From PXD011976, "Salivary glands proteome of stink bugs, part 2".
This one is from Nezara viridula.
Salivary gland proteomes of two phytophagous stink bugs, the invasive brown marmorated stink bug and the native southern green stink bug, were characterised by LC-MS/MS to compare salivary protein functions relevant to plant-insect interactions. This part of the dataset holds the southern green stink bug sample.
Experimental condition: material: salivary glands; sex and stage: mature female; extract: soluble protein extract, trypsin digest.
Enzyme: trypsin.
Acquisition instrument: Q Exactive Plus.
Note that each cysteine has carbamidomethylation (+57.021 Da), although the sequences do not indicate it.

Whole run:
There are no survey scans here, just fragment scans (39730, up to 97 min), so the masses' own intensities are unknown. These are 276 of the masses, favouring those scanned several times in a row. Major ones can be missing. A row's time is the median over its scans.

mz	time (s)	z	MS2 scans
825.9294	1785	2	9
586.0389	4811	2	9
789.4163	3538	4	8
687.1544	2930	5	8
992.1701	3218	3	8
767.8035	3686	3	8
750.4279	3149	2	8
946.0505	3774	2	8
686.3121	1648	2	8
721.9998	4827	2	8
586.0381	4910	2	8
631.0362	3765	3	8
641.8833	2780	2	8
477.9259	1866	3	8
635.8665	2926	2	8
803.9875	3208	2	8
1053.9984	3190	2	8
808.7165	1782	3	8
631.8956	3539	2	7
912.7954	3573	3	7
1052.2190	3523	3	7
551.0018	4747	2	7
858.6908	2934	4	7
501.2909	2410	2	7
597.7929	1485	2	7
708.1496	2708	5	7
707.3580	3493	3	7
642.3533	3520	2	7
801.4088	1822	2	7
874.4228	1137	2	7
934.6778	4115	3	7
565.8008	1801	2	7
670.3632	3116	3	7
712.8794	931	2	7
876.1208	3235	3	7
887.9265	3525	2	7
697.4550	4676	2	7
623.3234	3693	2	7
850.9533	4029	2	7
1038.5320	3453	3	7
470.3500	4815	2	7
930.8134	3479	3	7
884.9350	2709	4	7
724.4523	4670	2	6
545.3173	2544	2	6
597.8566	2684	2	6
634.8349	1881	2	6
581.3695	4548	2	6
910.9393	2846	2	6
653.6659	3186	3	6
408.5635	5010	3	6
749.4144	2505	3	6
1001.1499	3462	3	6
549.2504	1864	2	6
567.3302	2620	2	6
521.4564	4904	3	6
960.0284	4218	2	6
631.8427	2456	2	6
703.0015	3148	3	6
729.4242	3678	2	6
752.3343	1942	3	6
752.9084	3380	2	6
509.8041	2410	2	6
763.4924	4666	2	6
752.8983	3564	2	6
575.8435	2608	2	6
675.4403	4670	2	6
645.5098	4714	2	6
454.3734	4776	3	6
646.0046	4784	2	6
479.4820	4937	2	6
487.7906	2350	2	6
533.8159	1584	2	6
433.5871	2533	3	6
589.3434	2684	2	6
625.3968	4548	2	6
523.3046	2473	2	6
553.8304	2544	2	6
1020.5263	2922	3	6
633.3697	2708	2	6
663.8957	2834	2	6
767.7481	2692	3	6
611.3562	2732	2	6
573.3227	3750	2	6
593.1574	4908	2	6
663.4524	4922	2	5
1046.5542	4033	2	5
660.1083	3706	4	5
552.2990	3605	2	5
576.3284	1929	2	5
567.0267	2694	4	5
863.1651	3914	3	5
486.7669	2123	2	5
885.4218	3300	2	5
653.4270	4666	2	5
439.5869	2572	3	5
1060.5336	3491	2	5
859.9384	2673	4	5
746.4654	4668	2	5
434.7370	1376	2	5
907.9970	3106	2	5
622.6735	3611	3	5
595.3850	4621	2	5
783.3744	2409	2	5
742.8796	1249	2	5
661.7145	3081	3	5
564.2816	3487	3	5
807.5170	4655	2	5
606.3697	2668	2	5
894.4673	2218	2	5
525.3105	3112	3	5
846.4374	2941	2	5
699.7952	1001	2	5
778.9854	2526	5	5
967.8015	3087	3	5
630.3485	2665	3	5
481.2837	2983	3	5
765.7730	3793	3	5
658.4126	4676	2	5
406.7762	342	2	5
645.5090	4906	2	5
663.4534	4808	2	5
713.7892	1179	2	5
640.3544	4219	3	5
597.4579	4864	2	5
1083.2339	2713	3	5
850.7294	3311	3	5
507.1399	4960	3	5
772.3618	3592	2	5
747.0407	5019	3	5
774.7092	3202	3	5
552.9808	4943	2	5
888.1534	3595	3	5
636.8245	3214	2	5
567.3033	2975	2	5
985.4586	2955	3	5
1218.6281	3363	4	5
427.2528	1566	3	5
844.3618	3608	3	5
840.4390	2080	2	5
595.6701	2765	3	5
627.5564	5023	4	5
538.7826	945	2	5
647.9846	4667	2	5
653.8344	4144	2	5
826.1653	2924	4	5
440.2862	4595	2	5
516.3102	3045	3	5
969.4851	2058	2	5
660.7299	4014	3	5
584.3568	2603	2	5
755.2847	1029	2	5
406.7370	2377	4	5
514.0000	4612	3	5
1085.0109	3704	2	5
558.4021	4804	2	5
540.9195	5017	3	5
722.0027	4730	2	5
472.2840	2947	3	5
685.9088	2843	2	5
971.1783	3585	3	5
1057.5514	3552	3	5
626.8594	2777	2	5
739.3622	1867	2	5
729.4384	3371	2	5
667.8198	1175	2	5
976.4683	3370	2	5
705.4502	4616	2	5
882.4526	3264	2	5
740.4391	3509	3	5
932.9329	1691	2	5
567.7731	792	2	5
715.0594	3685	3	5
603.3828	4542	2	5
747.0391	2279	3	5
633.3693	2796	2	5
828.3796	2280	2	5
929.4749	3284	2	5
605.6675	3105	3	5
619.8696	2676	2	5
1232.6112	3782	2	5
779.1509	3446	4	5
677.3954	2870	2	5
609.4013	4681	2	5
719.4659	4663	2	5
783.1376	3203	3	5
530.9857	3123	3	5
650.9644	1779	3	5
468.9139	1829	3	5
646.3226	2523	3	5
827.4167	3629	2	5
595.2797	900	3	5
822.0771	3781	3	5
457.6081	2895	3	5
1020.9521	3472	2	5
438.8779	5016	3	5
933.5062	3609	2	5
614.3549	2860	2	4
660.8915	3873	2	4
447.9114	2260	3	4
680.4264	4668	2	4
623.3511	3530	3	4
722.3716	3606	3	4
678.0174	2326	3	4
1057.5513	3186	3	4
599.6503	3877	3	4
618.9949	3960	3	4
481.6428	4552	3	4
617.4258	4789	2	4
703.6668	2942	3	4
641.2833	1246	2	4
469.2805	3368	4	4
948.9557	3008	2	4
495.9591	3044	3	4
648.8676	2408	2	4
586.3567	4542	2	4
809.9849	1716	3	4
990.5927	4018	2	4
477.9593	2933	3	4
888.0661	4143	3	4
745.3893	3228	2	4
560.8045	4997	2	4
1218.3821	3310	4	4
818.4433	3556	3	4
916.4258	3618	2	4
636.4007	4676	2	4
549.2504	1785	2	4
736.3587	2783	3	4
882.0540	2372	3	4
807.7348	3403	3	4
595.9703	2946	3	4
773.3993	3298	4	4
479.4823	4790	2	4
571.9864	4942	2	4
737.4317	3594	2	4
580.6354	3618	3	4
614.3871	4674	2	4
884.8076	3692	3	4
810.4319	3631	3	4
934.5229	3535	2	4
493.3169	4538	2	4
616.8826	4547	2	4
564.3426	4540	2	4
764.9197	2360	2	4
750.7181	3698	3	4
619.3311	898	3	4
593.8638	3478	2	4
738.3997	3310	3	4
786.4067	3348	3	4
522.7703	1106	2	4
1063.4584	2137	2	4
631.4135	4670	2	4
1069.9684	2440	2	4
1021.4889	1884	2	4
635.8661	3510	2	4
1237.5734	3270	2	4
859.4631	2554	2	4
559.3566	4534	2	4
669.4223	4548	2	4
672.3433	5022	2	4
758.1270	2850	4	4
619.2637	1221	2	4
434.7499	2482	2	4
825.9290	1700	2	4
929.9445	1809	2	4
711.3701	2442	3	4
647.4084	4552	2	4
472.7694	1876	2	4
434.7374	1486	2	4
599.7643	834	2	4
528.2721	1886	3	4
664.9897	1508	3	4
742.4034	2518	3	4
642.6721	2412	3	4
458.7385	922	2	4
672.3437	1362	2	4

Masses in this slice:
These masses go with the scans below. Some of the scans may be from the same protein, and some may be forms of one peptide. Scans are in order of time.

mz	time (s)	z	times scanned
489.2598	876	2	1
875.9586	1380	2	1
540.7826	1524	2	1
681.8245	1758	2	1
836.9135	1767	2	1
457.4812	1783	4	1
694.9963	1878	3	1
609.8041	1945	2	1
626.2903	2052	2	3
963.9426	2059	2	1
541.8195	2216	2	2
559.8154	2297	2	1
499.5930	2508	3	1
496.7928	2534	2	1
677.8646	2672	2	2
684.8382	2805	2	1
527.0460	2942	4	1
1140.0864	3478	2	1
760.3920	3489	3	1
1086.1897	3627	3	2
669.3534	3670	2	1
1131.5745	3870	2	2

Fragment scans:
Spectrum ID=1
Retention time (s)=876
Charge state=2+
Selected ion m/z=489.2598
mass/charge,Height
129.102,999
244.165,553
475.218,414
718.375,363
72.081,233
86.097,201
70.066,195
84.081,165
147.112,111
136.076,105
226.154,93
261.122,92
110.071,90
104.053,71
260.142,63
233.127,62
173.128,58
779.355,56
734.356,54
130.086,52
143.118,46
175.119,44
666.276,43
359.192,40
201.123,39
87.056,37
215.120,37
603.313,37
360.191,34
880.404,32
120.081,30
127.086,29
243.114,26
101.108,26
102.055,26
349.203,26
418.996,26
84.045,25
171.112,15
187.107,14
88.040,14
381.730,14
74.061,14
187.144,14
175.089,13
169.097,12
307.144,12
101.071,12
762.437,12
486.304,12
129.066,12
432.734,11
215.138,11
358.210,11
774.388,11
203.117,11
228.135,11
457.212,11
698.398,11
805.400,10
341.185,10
Leading candidate: MKPYVDPK
Estimated confidence: very likely
Peak annotations: 147.112 is y1+, 244.165 is y2+, 359.192 is y3+, 718.375 is y6+, 260.142 is b2+, 734.356 is b6+, 129.102 is y1-H2O+, 130.086 is y1-NH3+, 226.154 is y2-H2O+, 603.313 is y5-H2O+, 243.114 is b2-NH3+, 360.191 is PYV internal, 475.218 is PYVD internal, 70.066 is immonium P, 72.081 is immonium V, 84.081 is immonium K-NH3, 88.040 is immonium D, 101.108 is immonium K, 104.053 is immonium M, 136.076 is immonium Y

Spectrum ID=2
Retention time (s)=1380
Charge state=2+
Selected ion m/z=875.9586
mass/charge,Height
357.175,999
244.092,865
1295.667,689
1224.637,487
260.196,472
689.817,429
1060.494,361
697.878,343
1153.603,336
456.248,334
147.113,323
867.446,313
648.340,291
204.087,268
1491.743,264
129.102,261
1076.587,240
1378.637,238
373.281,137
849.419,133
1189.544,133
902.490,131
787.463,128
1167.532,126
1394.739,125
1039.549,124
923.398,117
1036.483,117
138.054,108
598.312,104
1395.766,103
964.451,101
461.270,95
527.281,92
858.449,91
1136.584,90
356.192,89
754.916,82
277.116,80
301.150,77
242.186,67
Leading candidate: DQLVAANHDQSQAILK
Estimated confidence: near certain
Peak annotations: 147.113 is y1+, 260.196 is y2+, 373.281 is y3+, 787.463 is y7+, 902.490 is y8+, 1039.549 is y9+, 1153.603 is y10+, 1224.637 is y11+, 1295.667 is y12+, 648.340 is y12++, 1394.739 is y13+, 697.878 is y13++, 244.092 is b2+, 357.175 is b3+, 456.248 is b4+, 527.281 is b5+, 598.312 is b6+, 849.419 is b8+, 964.451 is b9+, 1378.637 is b13+, 689.817 is b13++, 1491.743 is b14+, 129.102 is y1-H2O+, 242.186 is y2-H2O+, 1136.584 is y10-NH3+, 867.446 is p-NH3++, 356.192 is VAAN internal

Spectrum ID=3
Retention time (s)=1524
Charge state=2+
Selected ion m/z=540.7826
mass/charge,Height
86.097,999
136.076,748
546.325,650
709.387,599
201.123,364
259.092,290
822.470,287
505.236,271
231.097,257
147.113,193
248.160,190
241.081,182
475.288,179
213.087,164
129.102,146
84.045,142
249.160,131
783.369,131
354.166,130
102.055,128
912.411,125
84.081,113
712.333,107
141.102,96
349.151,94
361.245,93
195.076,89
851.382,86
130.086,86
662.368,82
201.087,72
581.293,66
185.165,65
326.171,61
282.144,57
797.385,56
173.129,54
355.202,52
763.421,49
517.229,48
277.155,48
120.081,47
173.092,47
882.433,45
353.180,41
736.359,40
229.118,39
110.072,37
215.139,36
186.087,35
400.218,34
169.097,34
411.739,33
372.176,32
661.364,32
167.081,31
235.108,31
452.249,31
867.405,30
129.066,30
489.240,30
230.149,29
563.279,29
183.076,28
Leading candidate: EELYANLTK
Estimated confidence: near certain
Peak annotations: 147.113 is y1+, 248.160 is y2+, 361.245 is y3+, 475.288 is y4+, 546.325 is y5+, 709.387 is y6+, 822.470 is y7+, 411.739 is y7++, 259.092 is b2+, 372.176 is b3+, 129.102 is y1-H2O+, 130.086 is y1-NH3+, 230.149 is y2-H2O+, 241.081 is b2-H2O+, 354.166 is b3-H2O+, 517.229 is b4-H2O+, 102.055 is a1+, 231.097 is a2+, 186.087 is AN internal, 215.139 is LT internal, 235.108 is YA internal, 249.160 is LY-CO internal, 277.155 is LY internal, 349.151 is YAN internal, 400.218 is ANLT internal, 84.045 is immonium E-H2O, 84.081 is immonium K-NH3, 86.097 is immonium L/I, 136.076 is immonium Y

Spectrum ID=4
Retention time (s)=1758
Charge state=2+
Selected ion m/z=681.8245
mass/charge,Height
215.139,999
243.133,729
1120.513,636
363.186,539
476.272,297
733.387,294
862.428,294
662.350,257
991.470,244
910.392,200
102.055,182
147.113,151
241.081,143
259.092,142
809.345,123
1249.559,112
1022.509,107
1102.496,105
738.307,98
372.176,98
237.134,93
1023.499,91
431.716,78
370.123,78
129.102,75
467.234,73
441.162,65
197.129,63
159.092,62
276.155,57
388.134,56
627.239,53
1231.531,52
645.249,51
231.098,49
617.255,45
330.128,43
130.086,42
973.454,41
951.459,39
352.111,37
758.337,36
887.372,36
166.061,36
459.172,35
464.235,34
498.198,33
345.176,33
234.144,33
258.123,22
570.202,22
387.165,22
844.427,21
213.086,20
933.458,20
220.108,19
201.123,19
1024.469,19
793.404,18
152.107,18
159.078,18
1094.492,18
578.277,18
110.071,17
Leading candidate: LEEEEAWISEK
Estimated confidence: near certain
Peak annotations: 147.113 is y1+, 276.155 is y2+, 363.186 is y3+, 476.272 is y4+, 662.350 is y5+, 733.387 is y6+, 862.428 is y7+, 431.716 is y7++, 991.470 is y8+, 1120.513 is y9+, 1249.559 is y10+, 243.133 is b2+, 372.176 is b3+, 887.372 is b7+, 129.102 is y1-H2O+, 130.086 is y1-NH3+, 345.176 is y3-H2O+, 973.454 is y8-H2O+, 1102.496 is y9-H2O+, 215.139 is a2+, 201.123 is IS internal, 231.098 is EE-CO internal, 241.081 is EE-H2O internal, 258.123 is AW internal, 259.092 is EE internal, 330.128 is EEA internal, 370.123 is EEE-H2O internal, 387.165 is EAW internal, 388.134 is EEE internal, 459.172 is EEEA internal, 102.055 is immonium E, 159.092 is immonium W
Likely co-fragmented peptide: VHPMSQLSAAITACNTESK/3 at m/z 682.33, with 234.144 is y2+, 237.134 is b2+, 464.235 is y4+, 578.277 is y5+, 738.307 is y6+, 793.404 is b7+, 809.345 is y7+, 910.392 is y8+, 1022.509 is b10+

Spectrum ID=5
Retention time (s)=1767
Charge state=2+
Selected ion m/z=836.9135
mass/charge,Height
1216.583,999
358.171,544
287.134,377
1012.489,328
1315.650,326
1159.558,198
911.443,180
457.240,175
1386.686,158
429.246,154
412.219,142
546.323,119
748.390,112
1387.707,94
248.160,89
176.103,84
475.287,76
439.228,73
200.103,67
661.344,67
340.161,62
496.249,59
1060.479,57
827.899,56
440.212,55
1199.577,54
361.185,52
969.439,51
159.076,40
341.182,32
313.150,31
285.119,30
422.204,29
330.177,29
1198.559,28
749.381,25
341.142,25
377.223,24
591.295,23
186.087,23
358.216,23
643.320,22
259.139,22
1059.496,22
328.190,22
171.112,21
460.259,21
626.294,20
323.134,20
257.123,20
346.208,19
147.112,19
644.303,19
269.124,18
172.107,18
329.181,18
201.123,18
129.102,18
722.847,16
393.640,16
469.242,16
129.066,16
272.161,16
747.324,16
Leading candidate: TGQAVGFTYSDANITK
Estimated confidence: near certain
Peak annotations: 147.112 is y1+, 248.160 is y2+, 475.287 is y4+, 546.323 is y5+, 911.443 is y8+, 1159.558 is y10+, 1216.583 is y11+, 1315.650 is y12+, 1386.686 is y13+, 159.076 is b2+, 287.134 is b3+, 358.171 is b4+, 457.240 is b5+, 129.102 is y1-H2O+, 269.124 is b3-H2O+, 340.161 is b4-H2O+, 341.142 is b4-NH3+, 439.228 is b5-H2O+, 440.212 is b5-NH3+, 496.249 is b6-H2O+, 643.320 is b7-H2O+, 644.303 is b7-NH3+, 259.139 is a3+, 330.177 is a4+, 429.246 is a5+, 827.899 is p-H2O++, 171.112 is AV internal, 172.107 is QA-CO internal, 186.087 is GQ internal, 200.103 is QA internal, 257.123 is GQA internal, 329.181 is NIT internal

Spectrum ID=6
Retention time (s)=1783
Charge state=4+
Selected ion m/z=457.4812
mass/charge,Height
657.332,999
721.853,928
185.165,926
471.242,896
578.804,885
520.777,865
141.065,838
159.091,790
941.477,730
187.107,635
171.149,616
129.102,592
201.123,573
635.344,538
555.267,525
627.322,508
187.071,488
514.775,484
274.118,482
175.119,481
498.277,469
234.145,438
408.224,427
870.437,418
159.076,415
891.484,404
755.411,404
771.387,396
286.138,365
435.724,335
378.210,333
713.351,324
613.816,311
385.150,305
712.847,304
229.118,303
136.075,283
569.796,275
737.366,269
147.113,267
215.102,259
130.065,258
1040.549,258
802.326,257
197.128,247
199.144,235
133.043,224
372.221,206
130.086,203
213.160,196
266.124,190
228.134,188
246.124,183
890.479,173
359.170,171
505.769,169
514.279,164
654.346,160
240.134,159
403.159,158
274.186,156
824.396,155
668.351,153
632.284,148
Leading candidate: ADVVESWVADKESHVR
Estimated confidence: near certain
Peak annotations: 175.119 is y1+, 274.186 is y2+, 498.277 is y4+, 627.322 is y5+, 755.411 is y6+, 378.210 is y6++, 870.437 is y7+, 435.724 is y7++, 941.477 is y8+, 471.242 is y8++, 1040.549 is y9+, 520.777 is y9++, 613.816 is y10++, 657.332 is y11++, 721.853 is y12++, 771.387 is y13++, 187.071 is b2+, 286.138 is b3+, 712.847 is y12-H2O++, 159.076 is a2+, 171.149 is VV-CO internal, 187.107 is DV-CO internal, 199.144 is VV internal, 201.123 is VE-CO internal, 215.102 is DV internal, 229.118 is VE internal, 246.124 is SW-CO internal, 274.118 is SW internal, 385.150 is ESW-H2O internal, 403.159 is ESW internal, 159.091 is immonium W, 713.351 is y12-H2O++ iso1

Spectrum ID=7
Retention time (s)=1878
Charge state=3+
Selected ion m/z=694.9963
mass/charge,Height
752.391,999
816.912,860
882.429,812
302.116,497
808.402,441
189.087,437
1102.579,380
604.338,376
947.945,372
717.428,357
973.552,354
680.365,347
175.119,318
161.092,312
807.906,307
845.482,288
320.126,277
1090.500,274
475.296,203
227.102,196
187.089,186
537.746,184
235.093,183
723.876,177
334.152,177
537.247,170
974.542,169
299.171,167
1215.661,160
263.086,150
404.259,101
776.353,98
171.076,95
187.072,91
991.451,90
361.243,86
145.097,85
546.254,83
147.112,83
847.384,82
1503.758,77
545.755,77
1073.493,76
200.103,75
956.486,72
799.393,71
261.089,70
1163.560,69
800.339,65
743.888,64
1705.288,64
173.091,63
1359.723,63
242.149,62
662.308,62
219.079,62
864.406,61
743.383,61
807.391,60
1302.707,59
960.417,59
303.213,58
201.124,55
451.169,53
Leading candidate: TSMMEGSGSLEQQLEATKR
Estimated confidence: near certain
Peak annotations: 175.119 is y1+, 303.213 is y2+, 404.259 is y3+, 475.296 is y4+, 604.338 is y5+, 717.428 is y6+, 845.482 is y7+, 973.552 is y8+, 1102.579 is y9+, 1215.661 is y10+, 1302.707 is y11+, 1359.723 is y12+, 680.365 is y12++, 723.876 is y13++, 1503.758 is y14+, 752.391 is y14++, 816.912 is y15++, 882.429 is y16++, 947.945 is y17++, 991.451 is y18++, 189.087 is b2+, 320.126 is b3+, 451.169 is b4+, 743.383 is y14-H2O++, 743.888 is y14-NH3++, 807.906 is y15-H2O++, 808.402 is y15-NH3++, 171.076 is b2-H2O+, 302.116 is b3-H2O+, 161.092 is a2+, 145.097 is AT-CO internal, 173.091 is AT internal, 187.072 is EG internal, 201.124 is SL internal, 219.079 is SM internal, 235.093 is MM-CO internal, 242.149 is QL internal, 261.089 is ME internal, 263.086 is MM internal

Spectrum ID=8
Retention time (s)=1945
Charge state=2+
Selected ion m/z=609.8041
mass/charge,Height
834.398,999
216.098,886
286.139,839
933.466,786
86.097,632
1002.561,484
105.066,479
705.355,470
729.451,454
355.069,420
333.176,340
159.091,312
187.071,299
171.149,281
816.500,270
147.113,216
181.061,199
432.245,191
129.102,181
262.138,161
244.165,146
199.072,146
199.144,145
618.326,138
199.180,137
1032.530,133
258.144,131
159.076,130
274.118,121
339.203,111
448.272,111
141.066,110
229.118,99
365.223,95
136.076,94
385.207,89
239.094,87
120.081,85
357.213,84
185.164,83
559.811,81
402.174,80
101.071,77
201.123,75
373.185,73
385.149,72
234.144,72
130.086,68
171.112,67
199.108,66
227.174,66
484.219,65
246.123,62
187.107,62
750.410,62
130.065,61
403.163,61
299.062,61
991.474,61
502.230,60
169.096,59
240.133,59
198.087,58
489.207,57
Relative to scan 6, this peptide measures about 608.30 Da lighter. The peaks in common include scan 6's b2+ and b3+. Shifted by that mass: that scan's y6+ to 147.113 (y1+ here), y7+ to 262.138 (y2+ here), y8+ to 333.176 (y3+ here), y9+ to 432.245 (y4+ here).
Leading candidate: ADVVESWVADK
Estimated confidence: near certain
Peak annotations: 147.113 is y1+, 262.138 is y2+, 333.176 is y3+, 432.245 is y4+, 618.326 is y5+, 705.355 is y6+, 834.398 is y7+, 933.466 is y8+, 1032.530 is y9+, 187.071 is b2+, 286.139 is b3+, 385.207 is b4+, 129.102 is y1-H2O+, 130.086 is y1-NH3+, 159.076 is a2+, 258.144 is a3+, 357.213 is a4+, 171.112 is VA internal, 171.149 is VV-CO internal, 199.144 is VV internal, 201.123 is VE-CO internal, 229.118 is VE internal, 246.123 is SW-CO internal, 274.118 is SW internal, 373.185 is SWV internal, 385.149 is ESW-H2O internal, 403.163 is ESW internal, 502.230 is VESW internal, 159.091 is immonium W

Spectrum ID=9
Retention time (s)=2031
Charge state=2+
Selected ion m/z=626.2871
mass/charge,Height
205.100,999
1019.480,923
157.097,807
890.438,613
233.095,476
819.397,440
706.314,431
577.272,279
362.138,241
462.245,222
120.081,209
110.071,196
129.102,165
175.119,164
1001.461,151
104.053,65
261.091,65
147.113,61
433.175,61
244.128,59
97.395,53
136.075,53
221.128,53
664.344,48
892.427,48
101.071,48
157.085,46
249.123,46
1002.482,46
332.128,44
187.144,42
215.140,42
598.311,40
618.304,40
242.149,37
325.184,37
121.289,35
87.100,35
Leading candidate: TMEALEDTWR
Estimated confidence: near certain
Peak annotations: 175.119 is y1+, 462.245 is y3+, 577.272 is y4+, 706.314 is y5+, 819.397 is y6+, 890.438 is y7+, 1019.480 is y8+, 233.095 is b2+, 362.138 is b3+, 433.175 is b4+, 1001.461 is y8-H2O+, 205.100 is a2+, 261.091 is ME internal, 332.128 is MEA internal, 104.053 is immonium M

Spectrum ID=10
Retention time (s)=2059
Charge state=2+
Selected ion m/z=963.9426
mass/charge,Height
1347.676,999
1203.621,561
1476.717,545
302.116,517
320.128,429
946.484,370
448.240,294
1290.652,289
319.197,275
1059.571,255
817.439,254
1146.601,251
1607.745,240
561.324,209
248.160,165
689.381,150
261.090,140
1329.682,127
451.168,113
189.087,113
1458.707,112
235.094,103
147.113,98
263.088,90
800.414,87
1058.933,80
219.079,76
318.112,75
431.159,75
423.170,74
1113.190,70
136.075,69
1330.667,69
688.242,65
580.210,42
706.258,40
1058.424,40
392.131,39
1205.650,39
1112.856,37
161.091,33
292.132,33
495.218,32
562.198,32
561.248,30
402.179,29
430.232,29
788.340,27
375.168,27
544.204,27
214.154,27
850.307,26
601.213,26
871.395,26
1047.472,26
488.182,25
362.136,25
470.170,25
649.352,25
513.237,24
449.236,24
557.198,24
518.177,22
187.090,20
Against scan 7, the neutral mass is about 156.10 Da lighter. Shared peaks include that scan's b2+, b3+ and b4+. Shifted by that mass: that scan's y2+ to 147.113 (y1+ here), y3+ to 248.160 (y2+ here), y4+ to 319.197 (y3+ here), y5+ to 448.240 (y4+ here), y6+ to 561.324 (y5+ here).
Leading candidate: TSMMEGSGSLEQQLEATK
Estimated confidence: near certain
Peak annotations: 147.113 is y1+, 248.160 is y2+, 319.197 is y3+, 448.240 is y4+, 561.324 is y5+, 689.381 is y6+, 817.439 is y7+, 946.484 is y8+, 1059.571 is y9+, 1146.601 is y10+, 1203.621 is y11+, 1290.652 is y12+, 1347.676 is y13+, 1476.717 is y14+, 1607.745 is y15+, 189.087 is b2+, 320.128 is b3+, 451.168 is b4+, 580.210 is b5+, 430.232 is y4-H2O+, 800.414 is y7-NH3+, 1458.707 is y14-H2O+, 302.116 is b3-H2O+, 562.198 is b5-H2O+, 706.258 is b7-H2O+, 850.307 is b9-H2O+, 161.091 is a2+, 292.132 is a3+, 423.170 is a4+, 219.079 is SM internal, 235.094 is MM-CO internal, 261.090 is ME internal, 263.088 is MM internal, 318.112 is MEG internal, 392.131 is MME internal

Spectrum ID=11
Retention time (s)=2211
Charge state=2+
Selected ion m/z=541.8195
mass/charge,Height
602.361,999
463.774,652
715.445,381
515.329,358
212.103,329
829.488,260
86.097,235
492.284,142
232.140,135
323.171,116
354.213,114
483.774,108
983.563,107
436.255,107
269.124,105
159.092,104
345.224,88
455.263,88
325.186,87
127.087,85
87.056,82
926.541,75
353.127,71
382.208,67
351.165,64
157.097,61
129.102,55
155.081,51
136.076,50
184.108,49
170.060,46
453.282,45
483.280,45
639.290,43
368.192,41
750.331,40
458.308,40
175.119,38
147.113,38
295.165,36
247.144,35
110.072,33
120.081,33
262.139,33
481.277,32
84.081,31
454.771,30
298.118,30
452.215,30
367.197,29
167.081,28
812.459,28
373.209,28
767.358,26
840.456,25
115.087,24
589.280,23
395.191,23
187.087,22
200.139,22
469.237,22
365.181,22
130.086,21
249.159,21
Leading candidate: VGPNLSGLIGR
Estimated confidence: near certain
Peak annotations: 175.119 is y1+, 232.140 is y2+, 345.224 is y3+, 458.308 is y4+, 515.329 is y5+, 602.361 is y6+, 715.445 is y7+, 829.488 is y8+, 926.541 is y9+, 463.774 is y9++, 983.563 is y10+, 492.284 is y10++, 157.097 is b2+, 368.192 is b4+, 481.277 is b5+, 812.459 is y8-NH3+, 454.771 is y9-H2O++, 455.263 is y9-NH3++, 483.280 is y10-H2O++, 483.774 is y10-NH3++, 351.165 is b4-NH3+, 129.102 is a2+, 453.282 is a5+, 127.087 is GP-CO internal, 155.081 is GP internal, 184.108 is PN-CO internal, 212.103 is PN internal, 269.124 is GPN internal, 325.186 is PNL internal, 382.208 is GPNL internal, 469.237 is PNLSG internal, 86.097 is immonium L/I, 87.056 is immonium N

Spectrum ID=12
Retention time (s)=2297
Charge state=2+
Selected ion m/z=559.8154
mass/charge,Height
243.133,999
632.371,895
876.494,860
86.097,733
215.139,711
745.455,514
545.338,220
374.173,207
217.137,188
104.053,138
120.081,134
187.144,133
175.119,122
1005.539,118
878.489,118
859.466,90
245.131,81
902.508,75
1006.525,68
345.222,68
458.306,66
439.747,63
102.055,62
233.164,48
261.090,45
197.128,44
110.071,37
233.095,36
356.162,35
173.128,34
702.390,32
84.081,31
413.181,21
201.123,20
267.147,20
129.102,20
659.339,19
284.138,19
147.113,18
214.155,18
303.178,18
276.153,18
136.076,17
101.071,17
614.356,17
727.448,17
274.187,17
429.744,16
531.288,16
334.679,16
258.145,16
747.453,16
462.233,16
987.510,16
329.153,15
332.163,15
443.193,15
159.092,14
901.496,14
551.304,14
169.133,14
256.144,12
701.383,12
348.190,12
Leading candidate: LEMLSSLAVR
Estimated confidence: near certain
Peak annotations: 175.119 is y1+, 274.187 is y2+, 345.222 is y3+, 458.306 is y4+, 545.338 is y5+, 632.371 is y6+, 745.455 is y7+, 876.494 is y8+, 1005.539 is y9+, 243.133 is b2+, 374.173 is b3+, 614.356 is y6-H2O+, 727.448 is y7-H2O+, 859.466 is y8-NH3+, 429.744 is y8-H2O++, 356.162 is b3-H2O+, 215.139 is a2+, 551.304 is p-NH3++, 173.128 is LS-CO internal, 201.123 is LS internal, 217.137 is ML-CO internal, 233.095 is EM-CO internal, 245.131 is ML internal, 261.090 is EM internal, 332.163 is MLS internal, 86.097 is immonium L/I, 102.055 is immonium E, 104.053 is immonium M

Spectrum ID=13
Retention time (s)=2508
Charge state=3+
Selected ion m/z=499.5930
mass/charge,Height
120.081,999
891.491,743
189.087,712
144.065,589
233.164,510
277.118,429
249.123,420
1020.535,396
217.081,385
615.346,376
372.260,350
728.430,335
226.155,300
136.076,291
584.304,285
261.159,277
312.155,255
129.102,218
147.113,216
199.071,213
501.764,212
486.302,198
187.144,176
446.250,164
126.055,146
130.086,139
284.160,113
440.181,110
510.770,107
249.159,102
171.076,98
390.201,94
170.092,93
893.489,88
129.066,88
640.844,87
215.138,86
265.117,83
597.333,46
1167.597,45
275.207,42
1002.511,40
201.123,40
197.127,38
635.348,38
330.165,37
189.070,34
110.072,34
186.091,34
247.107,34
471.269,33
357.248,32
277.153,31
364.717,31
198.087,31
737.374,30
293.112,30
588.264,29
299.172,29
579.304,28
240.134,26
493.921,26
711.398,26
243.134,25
Leading candidate: DTLFEYLENPKK
Estimated confidence: near certain
Peak annotations: 147.113 is y1+, 275.207 is y2+, 372.260 is y3+, 486.302 is y4+, 615.346 is y5+, 728.430 is y6+, 364.717 is y6++, 891.491 is y7+, 446.250 is y7++, 1020.535 is y8+, 510.770 is y8++, 1167.597 is y9+, 584.304 is y9++, 640.844 is y10++, 217.081 is b2+, 330.165 is b3+, 129.102 is y1-H2O+, 130.086 is y1-NH3+, 597.333 is y5-H2O+, 299.172 is y5-H2O++, 711.398 is y6-NH3+, 501.764 is y8-H2O++, 199.071 is b2-H2O+, 312.155 is b3-H2O+, 588.264 is b5-H2O+, 189.087 is a2+, 493.921 is p-NH3+++, 187.144 is TL-CO internal, 197.127 is TL-H2O internal, 215.138 is TL internal, 226.155 is PK internal, 233.164 is LF-CO internal, 243.134 is LE internal, 249.123 is FE-CO internal, 249.159 is YL-CO internal, 261.159 is LF internal, 265.117 is EY-CO internal, 277.118 is FE internal, 277.153 is YL internal, 293.112 is EY internal, 390.201 is LFE internal, 440.181 is FEY internal, 120.081 is immonium F, 136.076 is immonium Y

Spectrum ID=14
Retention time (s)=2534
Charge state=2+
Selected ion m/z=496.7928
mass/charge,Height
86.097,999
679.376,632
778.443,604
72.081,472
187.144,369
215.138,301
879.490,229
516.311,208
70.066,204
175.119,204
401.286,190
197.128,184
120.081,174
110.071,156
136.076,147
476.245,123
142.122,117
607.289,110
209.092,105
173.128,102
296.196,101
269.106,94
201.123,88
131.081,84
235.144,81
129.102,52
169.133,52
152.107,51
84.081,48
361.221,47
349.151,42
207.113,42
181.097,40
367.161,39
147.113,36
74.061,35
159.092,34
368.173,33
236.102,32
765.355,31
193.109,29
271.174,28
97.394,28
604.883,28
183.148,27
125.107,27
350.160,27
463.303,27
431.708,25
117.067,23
Leading candidate: LTVYDIIR
Estimated confidence: near certain
Peak annotations: 175.119 is y1+, 401.286 is y3+, 516.311 is y4+, 679.376 is y5+, 778.443 is y6+, 879.490 is y7+, 215.138 is b2+, 271.174 is y2-NH3+, 197.128 is b2-H2O+, 296.196 is b3-H2O+, 187.144 is a2+, 173.128 is TV-CO internal, 201.123 is TV internal, 72.081 is immonium V, 74.061 is immonium T, 86.097 is immonium L/I, 136.076 is immonium Y

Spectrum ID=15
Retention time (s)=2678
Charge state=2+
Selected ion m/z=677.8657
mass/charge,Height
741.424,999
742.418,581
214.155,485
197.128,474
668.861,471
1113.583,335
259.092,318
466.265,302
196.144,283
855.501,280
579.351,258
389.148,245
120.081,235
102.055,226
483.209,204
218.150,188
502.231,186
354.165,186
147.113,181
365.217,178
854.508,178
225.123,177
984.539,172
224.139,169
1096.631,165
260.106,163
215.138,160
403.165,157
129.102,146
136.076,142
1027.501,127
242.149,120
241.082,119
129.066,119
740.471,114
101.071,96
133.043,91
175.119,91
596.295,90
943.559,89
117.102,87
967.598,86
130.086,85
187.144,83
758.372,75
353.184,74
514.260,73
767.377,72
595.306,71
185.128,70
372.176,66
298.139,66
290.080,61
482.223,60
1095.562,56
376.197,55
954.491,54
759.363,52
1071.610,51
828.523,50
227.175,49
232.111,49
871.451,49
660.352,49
Leading candidate: QIEELYLTFAK
Estimated confidence: near certain
Peak annotations: 147.113 is y1+, 218.150 is y2+, 365.217 is y3+, 466.265 is y4+, 579.351 is y5+, 742.418 is y6+, 855.501 is y7+, 984.539 is y8+, 1113.583 is y9+, 242.149 is b2+, 129.102 is y1-H2O+, 130.086 is y1-NH3+, 1095.562 is y9-H2O+, 224.139 is b2-H2O+, 225.123 is b2-NH3+, 353.184 is b3-H2O+, 354.165 is b3-NH3+, 482.223 is b4-H2O+, 483.209 is b4-NH3+, 595.306 is b5-H2O+, 596.295 is b5-NH3+, 758.372 is b6-H2O+, 759.363 is b6-NH3+, 871.451 is b7-H2O+, 101.071 is a1+, 214.155 is a2+, 668.861 is p-H2O++, 187.144 is LT-CO internal, 197.128 is LT-H2O internal, 215.138 is LT internal, 241.082 is EE-H2O internal, 259.092 is EE internal, 372.176 is IEE internal, 102.055 is immonium E, 120.081 is immonium F, 136.076 is immonium Y

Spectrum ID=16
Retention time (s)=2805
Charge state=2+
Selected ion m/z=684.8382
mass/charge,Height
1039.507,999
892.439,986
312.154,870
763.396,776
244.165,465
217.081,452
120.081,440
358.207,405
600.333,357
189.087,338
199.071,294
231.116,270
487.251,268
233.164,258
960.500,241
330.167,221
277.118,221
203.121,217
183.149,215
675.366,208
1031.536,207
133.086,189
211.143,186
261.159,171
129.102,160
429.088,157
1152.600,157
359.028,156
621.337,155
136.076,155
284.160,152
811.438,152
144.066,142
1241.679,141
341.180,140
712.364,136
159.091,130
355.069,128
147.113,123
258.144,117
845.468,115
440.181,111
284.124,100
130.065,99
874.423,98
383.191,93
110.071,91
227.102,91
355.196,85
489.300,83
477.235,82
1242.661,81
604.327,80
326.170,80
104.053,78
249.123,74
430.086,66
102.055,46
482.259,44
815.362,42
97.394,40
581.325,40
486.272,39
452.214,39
Against scan 13, the neutral mass is about 128.10 Da lighter. The peaks in common include scan 13's b2+, b3+ and y1+. Moved by the same mass: scan 13's y3+ to 244.165 (y2+ here), y4+ to 358.207 (y3+ here), y5+ to 487.251 (y4+ here), y6+ to 600.333 (y5+ here), y7+ to 763.396 (y6+ here).
Leading candidate: DTLFEYLENPK
Estimated confidence: near certain
Peak annotations: 147.113 is y1+, 244.165 is y2+, 358.207 is y3+, 487.251 is y4+, 600.333 is y5+, 763.396 is y6+, 892.439 is y7+, 1039.507 is y8+, 1152.600 is y9+, 217.081 is b2+, 330.167 is b3+, 477.235 is b4+, 129.102 is y1-H2O+, 341.180 is y3-NH3+, 874.423 is y7-H2O+, 199.071 is b2-H2O+, 312.154 is b3-H2O+, 189.087 is a2+, 233.164 is LF-CO internal, 249.123 is FE-CO internal, 261.159 is LF internal, 277.118 is FE internal, 440.181 is FEY internal, 102.055 is immonium E, 120.081 is immonium F, 136.076 is immonium Y

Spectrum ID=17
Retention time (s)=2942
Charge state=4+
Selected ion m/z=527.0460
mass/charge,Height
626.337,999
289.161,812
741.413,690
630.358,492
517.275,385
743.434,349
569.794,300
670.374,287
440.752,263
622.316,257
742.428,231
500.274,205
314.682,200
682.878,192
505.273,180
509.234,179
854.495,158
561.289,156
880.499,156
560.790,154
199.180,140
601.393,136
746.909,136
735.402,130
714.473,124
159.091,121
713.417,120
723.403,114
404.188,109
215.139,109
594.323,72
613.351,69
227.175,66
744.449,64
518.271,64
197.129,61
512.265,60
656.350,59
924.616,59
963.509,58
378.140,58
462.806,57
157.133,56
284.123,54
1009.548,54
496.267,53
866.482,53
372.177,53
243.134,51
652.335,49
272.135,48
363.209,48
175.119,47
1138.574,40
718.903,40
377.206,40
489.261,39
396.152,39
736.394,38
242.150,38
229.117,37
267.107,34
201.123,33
Leading candidate: KIEELGAILEEHLILDNR
Estimated confidence: near certain
Peak annotations: 175.119 is y1+, 289.161 is y2+, 404.188 is y3+, 517.275 is y4+, 630.358 is y5+, 743.434 is y6+, 880.499 is y7+, 440.752 is y7++, 1009.548 is y8+, 505.273 is y8++, 1138.574 is y9+, 569.794 is y9++, 626.337 is y10++, 682.878 is y11++, 746.909 is y13++, 500.274 is b4+, 613.351 is b5+, 670.374 is b6+, 741.413 is b7+, 854.495 is b8+, 272.135 is y2-NH3+, 496.267 is y8-H2O++, 560.790 is y9-H2O++, 723.403 is b7-H2O+, 713.417 is a7+, 199.180 is IL-CO internal, 201.123 is LD-CO internal, 215.139 is IE-CO internal, 227.175 is IL internal, 229.117 is LD internal, 242.150 is LGA internal, 243.134 is IE internal, 267.107 is EH internal, 372.177 is IEE internal, 378.140 is EEH-H2O internal, 396.152 is EEH internal, 509.234 is LEEH internal, 561.289 is y9-H2O++ iso1

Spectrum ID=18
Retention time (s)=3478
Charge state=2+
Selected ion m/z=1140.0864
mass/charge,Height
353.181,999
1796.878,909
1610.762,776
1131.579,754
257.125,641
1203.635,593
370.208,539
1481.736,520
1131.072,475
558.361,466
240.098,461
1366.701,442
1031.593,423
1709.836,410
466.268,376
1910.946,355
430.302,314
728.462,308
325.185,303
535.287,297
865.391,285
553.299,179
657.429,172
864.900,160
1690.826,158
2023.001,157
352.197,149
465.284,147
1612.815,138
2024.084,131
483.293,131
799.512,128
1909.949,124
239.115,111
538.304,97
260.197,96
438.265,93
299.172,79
Leading candidate: QQLLSVEDYGDTMAAVQGLLK
Estimated confidence: near certain
Peak annotations: 260.197 is y2+, 430.302 is y4+, 558.361 is y5+, 657.429 is y6+, 728.462 is y7+, 799.512 is y8+, 1031.593 is y10+, 1203.635 is y12+, 1366.701 is y13+, 1481.736 is y14+, 1610.762 is y15+, 1709.836 is y16+, 1796.878 is y17+, 1909.949 is y18+, 257.125 is b2+, 370.208 is b3+, 483.293 is b4+, 239.115 is b2-H2O+, 240.098 is b2-NH3+, 352.197 is b3-H2O+, 353.181 is b3-NH3+, 465.284 is b4-H2O+, 466.268 is b4-NH3+, 553.299 is b5-NH3+, 1131.072 is p-H2O++, 1131.579 is p-NH3++, 299.172 is AVQ internal

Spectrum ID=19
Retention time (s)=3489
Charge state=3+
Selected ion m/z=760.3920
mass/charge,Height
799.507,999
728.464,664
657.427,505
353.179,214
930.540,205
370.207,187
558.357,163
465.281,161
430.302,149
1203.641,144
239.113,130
The same neutral mass as scan 18, at another charge and at about the same time. Shared peaks include that scan's b3+, y4+, y5+, y6+, y7+, y8+ and y12+.
Leading candidate: QQLLSVEDYGDTMAAVQGLLK
Estimated confidence: very likely
Peak annotations: 430.302 is y4+, 558.357 is y5+, 657.427 is y6+, 728.464 is y7+, 799.507 is y8+, 930.540 is y9+, 1203.641 is y12+, 370.207 is b3+, 239.113 is b2-H2O+, 353.179 is b3-NH3+, 465.281 is b4-H2O+

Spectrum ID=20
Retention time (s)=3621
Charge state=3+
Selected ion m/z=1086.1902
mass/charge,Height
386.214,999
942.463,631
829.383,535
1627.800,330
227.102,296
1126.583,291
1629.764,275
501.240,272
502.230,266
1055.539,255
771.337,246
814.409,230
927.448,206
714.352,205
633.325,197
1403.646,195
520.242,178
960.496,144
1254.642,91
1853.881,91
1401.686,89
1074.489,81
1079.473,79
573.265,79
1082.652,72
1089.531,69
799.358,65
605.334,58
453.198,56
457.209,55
Leading candidate: ALGYDLPMVEEGQPEPEFQAILDNVDPNR
Estimated confidence: near certain
Peak annotations: 386.214 is y3+, 501.240 is y4+, 714.352 is y6+, 829.383 is y7+, 942.463 is y8+, 1055.539 is y9+, 1126.583 is y10+, 1254.642 is y11+, 1401.686 is y12+, 1627.800 is y14+, 814.409 is y14++, 1853.881 is y16+, 927.448 is y16++, 520.242 is b5+, 633.325 is b6+, 960.496 is b9+, 1089.531 is b10+, 1403.646 is b13+, 1629.764 is b15+, 502.230 is b5-H2O+, 227.102 is PE internal, 453.198 is PEPE internal, 457.209 is DLPM internal, 573.265 is PEFQA internal

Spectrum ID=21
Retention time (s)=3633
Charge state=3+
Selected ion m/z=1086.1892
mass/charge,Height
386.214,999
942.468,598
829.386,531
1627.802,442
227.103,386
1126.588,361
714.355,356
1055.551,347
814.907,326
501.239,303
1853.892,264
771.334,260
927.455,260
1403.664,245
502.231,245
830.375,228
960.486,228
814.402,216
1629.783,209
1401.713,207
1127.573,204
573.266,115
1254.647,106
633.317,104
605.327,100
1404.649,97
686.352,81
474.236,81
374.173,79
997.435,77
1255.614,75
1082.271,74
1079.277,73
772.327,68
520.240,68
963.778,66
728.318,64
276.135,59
Same precursor as scan 20 and at about the same time. The peaks in common include that scan's y9+, y10+, y11+, y12+, y14+, y14++, y16+ and y16++.
Leading candidate: ALGYDLPMVEEGQPEPEFQAILDNVDPNR
Estimated confidence: near certain
Peak annotations: 386.214 is y3+, 501.239 is y4+, 714.355 is y6+, 829.386 is y7+, 942.468 is y8+, 1055.551 is y9+, 1126.588 is y10+, 1254.647 is y11+, 1401.713 is y12+, 1627.802 is y14+, 814.402 is y14++, 1853.892 is y16+, 927.455 is y16++, 520.240 is b5+, 633.317 is b6+, 960.486 is b9+, 1403.664 is b13+, 502.231 is b5-H2O+, 605.327 is a6+, 227.103 is PE internal, 276.135 is FQ internal, 374.173 is PEF internal, 573.266 is PEFQA internal, 686.352 is PEFQAI internal, 814.907 is y14++ iso1

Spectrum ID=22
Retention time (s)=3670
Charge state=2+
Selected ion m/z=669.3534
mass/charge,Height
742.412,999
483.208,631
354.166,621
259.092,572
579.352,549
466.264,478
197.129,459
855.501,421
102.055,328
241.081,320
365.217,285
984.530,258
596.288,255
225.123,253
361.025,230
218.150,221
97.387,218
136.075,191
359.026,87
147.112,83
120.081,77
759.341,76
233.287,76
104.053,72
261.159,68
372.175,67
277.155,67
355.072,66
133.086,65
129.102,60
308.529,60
Against scan 15, the neutral mass is about 17.02 Da lighter. Recurring here: that scan's y1+, y2+, y3+, y4+, y5+, y6+, y7+ and y8+. Moved by the same mass: that scan's b2+ to 225.123.
Leading candidate: (pyro)-QIEELYLTFAK
Estimated confidence: near certain
Peak annotations: 147.112 is y1+, 218.150 is y2+, 365.217 is y3+, 466.264 is y4+, 579.352 is y5+, 742.412 is y6+, 855.501 is y7+, 984.530 is y8+, 225.123 is b2+, 354.166 is b3+, 483.208 is b4+, 596.288 is b5+, 129.102 is y1-H2O+, 197.129 is a2+, 241.081 is EE-H2O internal, 259.092 is EE internal, 277.155 is LY internal, 372.175 is IEE internal, 102.055 is immonium E, 120.081 is immonium F, 136.075 is immonium Y

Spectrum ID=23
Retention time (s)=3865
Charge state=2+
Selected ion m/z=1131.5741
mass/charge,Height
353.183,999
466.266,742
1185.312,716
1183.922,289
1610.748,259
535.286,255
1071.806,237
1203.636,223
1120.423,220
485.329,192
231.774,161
Compared with scan 18, the neutral mass is about 17.02 Da lighter. The peaks in common include that scan's y12+ and y15+. Moved by the same mass: scan 18's b3+ to 353.183, b4+ to 466.266.
Leading candidate: (pyro)-QQLLSVEDYGDTMAAVQGLLK
Estimated confidence: toss-up
Peak annotations: 1203.636 is y12+, 1610.748 is y15+, 353.183 is b3+, 466.266 is b4+, 535.286 is b5-H2O+

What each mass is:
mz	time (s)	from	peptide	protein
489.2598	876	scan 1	MKPYVDPK	Spectrin alpha chain (A0A9P0HHY6)
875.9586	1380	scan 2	DQLVAANHDQSQAILK	Spectrin alpha chain (A0A9P0HHY6)
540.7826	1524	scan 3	EELYANLTK	Spectrin alpha chain (A0A9P0HHY6)
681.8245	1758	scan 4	LEEEEAWISEK	Spectrin alpha chain (A0A9P0HHY6)
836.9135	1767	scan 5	TGQAVGFTYSDANITK	Cytochrome c domain-containing protein (A0A9P0MUH0)
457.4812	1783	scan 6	ADVVESWVADKESHVR	Spectrin alpha chain (A0A9P0HHY6)
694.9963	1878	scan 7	TSMMEGSGSLEQQLEATKR	Spectrin alpha chain (A0A9P0HHY6)
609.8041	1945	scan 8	ADVVESWVADK	Spectrin alpha chain (A0A9P0HHY6)
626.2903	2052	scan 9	TMEALEDTWR	Spectrin alpha chain (A0A9P0HHY6)
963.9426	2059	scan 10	TSMMEGSGSLEQQLEATK	Spectrin alpha chain (A0A9P0HHY6)
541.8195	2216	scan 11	VGPNLSGLIGR	Cytochrome c domain-containing protein (A0A9P0MUH0)
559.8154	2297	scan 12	LEMLSSLAVR	Spectrin alpha chain (A0A9P0HHY6)
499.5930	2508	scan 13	DTLFEYLENPKK	Cytochrome c domain-containing protein (A0A9P0MUH0)
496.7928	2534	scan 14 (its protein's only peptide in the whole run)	LTVYDIIR	MIP18 family-like domain-containing protein (A0A9P0EDU7) (rests on one peptide)
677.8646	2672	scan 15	QIEELYLTFAK	Spectrin alpha chain (A0A9P0HHY6)
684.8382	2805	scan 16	DTLFEYLENPK	Cytochrome c domain-containing protein (A0A9P0MUH0)
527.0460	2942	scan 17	KIEELGAILEEHLILDNR	Spectrin alpha chain (A0A9P0HHY6)
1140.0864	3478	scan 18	QQLLSVEDYGDTMAAVQGLLK	Spectrin alpha chain (A0A9P0HHY6)
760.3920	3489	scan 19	QQLLSVEDYGDTMAAVQGLLK	Spectrin alpha chain (A0A9P0HHY6)
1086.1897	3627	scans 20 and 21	ALGYDLPMVEEGQPEPEFQAILDNVDPNR	Spectrin alpha chain (A0A9P0HHY6)
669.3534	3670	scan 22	(pyro)-QIEELYLTFAK	Spectrin alpha chain (A0A9P0HHY6)
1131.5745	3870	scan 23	(pyro)-QQLLSVEDYGDTMAAVQGLLK (uncertain)	Spectrin alpha chain (A0A9P0HHY6), if the peptide is right

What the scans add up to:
- Scans 1, 2, 3, 4, 6, 7, 8, 9, 10, 12, 15, 17, 18, 19, 20, 21 and 22: 14 peptides of Spectrin alpha chain (NEZAVI_LOCUS11186, A0A9P0HHY6). These scans cover residues 1826-1857, 1905-1914, 1932-1947, 1988-2003, 2035-2045, 2118-2127, 2181-2199, 2213-2230, 2303-2331, 2376-2384 and 2394-2401 of its 2422 residues. Scan 23 may belong here too.
- Scans 5, 11, 13 and 16: 4 peptides of Cytochrome c domain-containing protein (NEZAVI_LOCUS15284, A0A9P0MUH0). These scans cover residues 33-43, 45-60 and 67-78 of its 108 residues.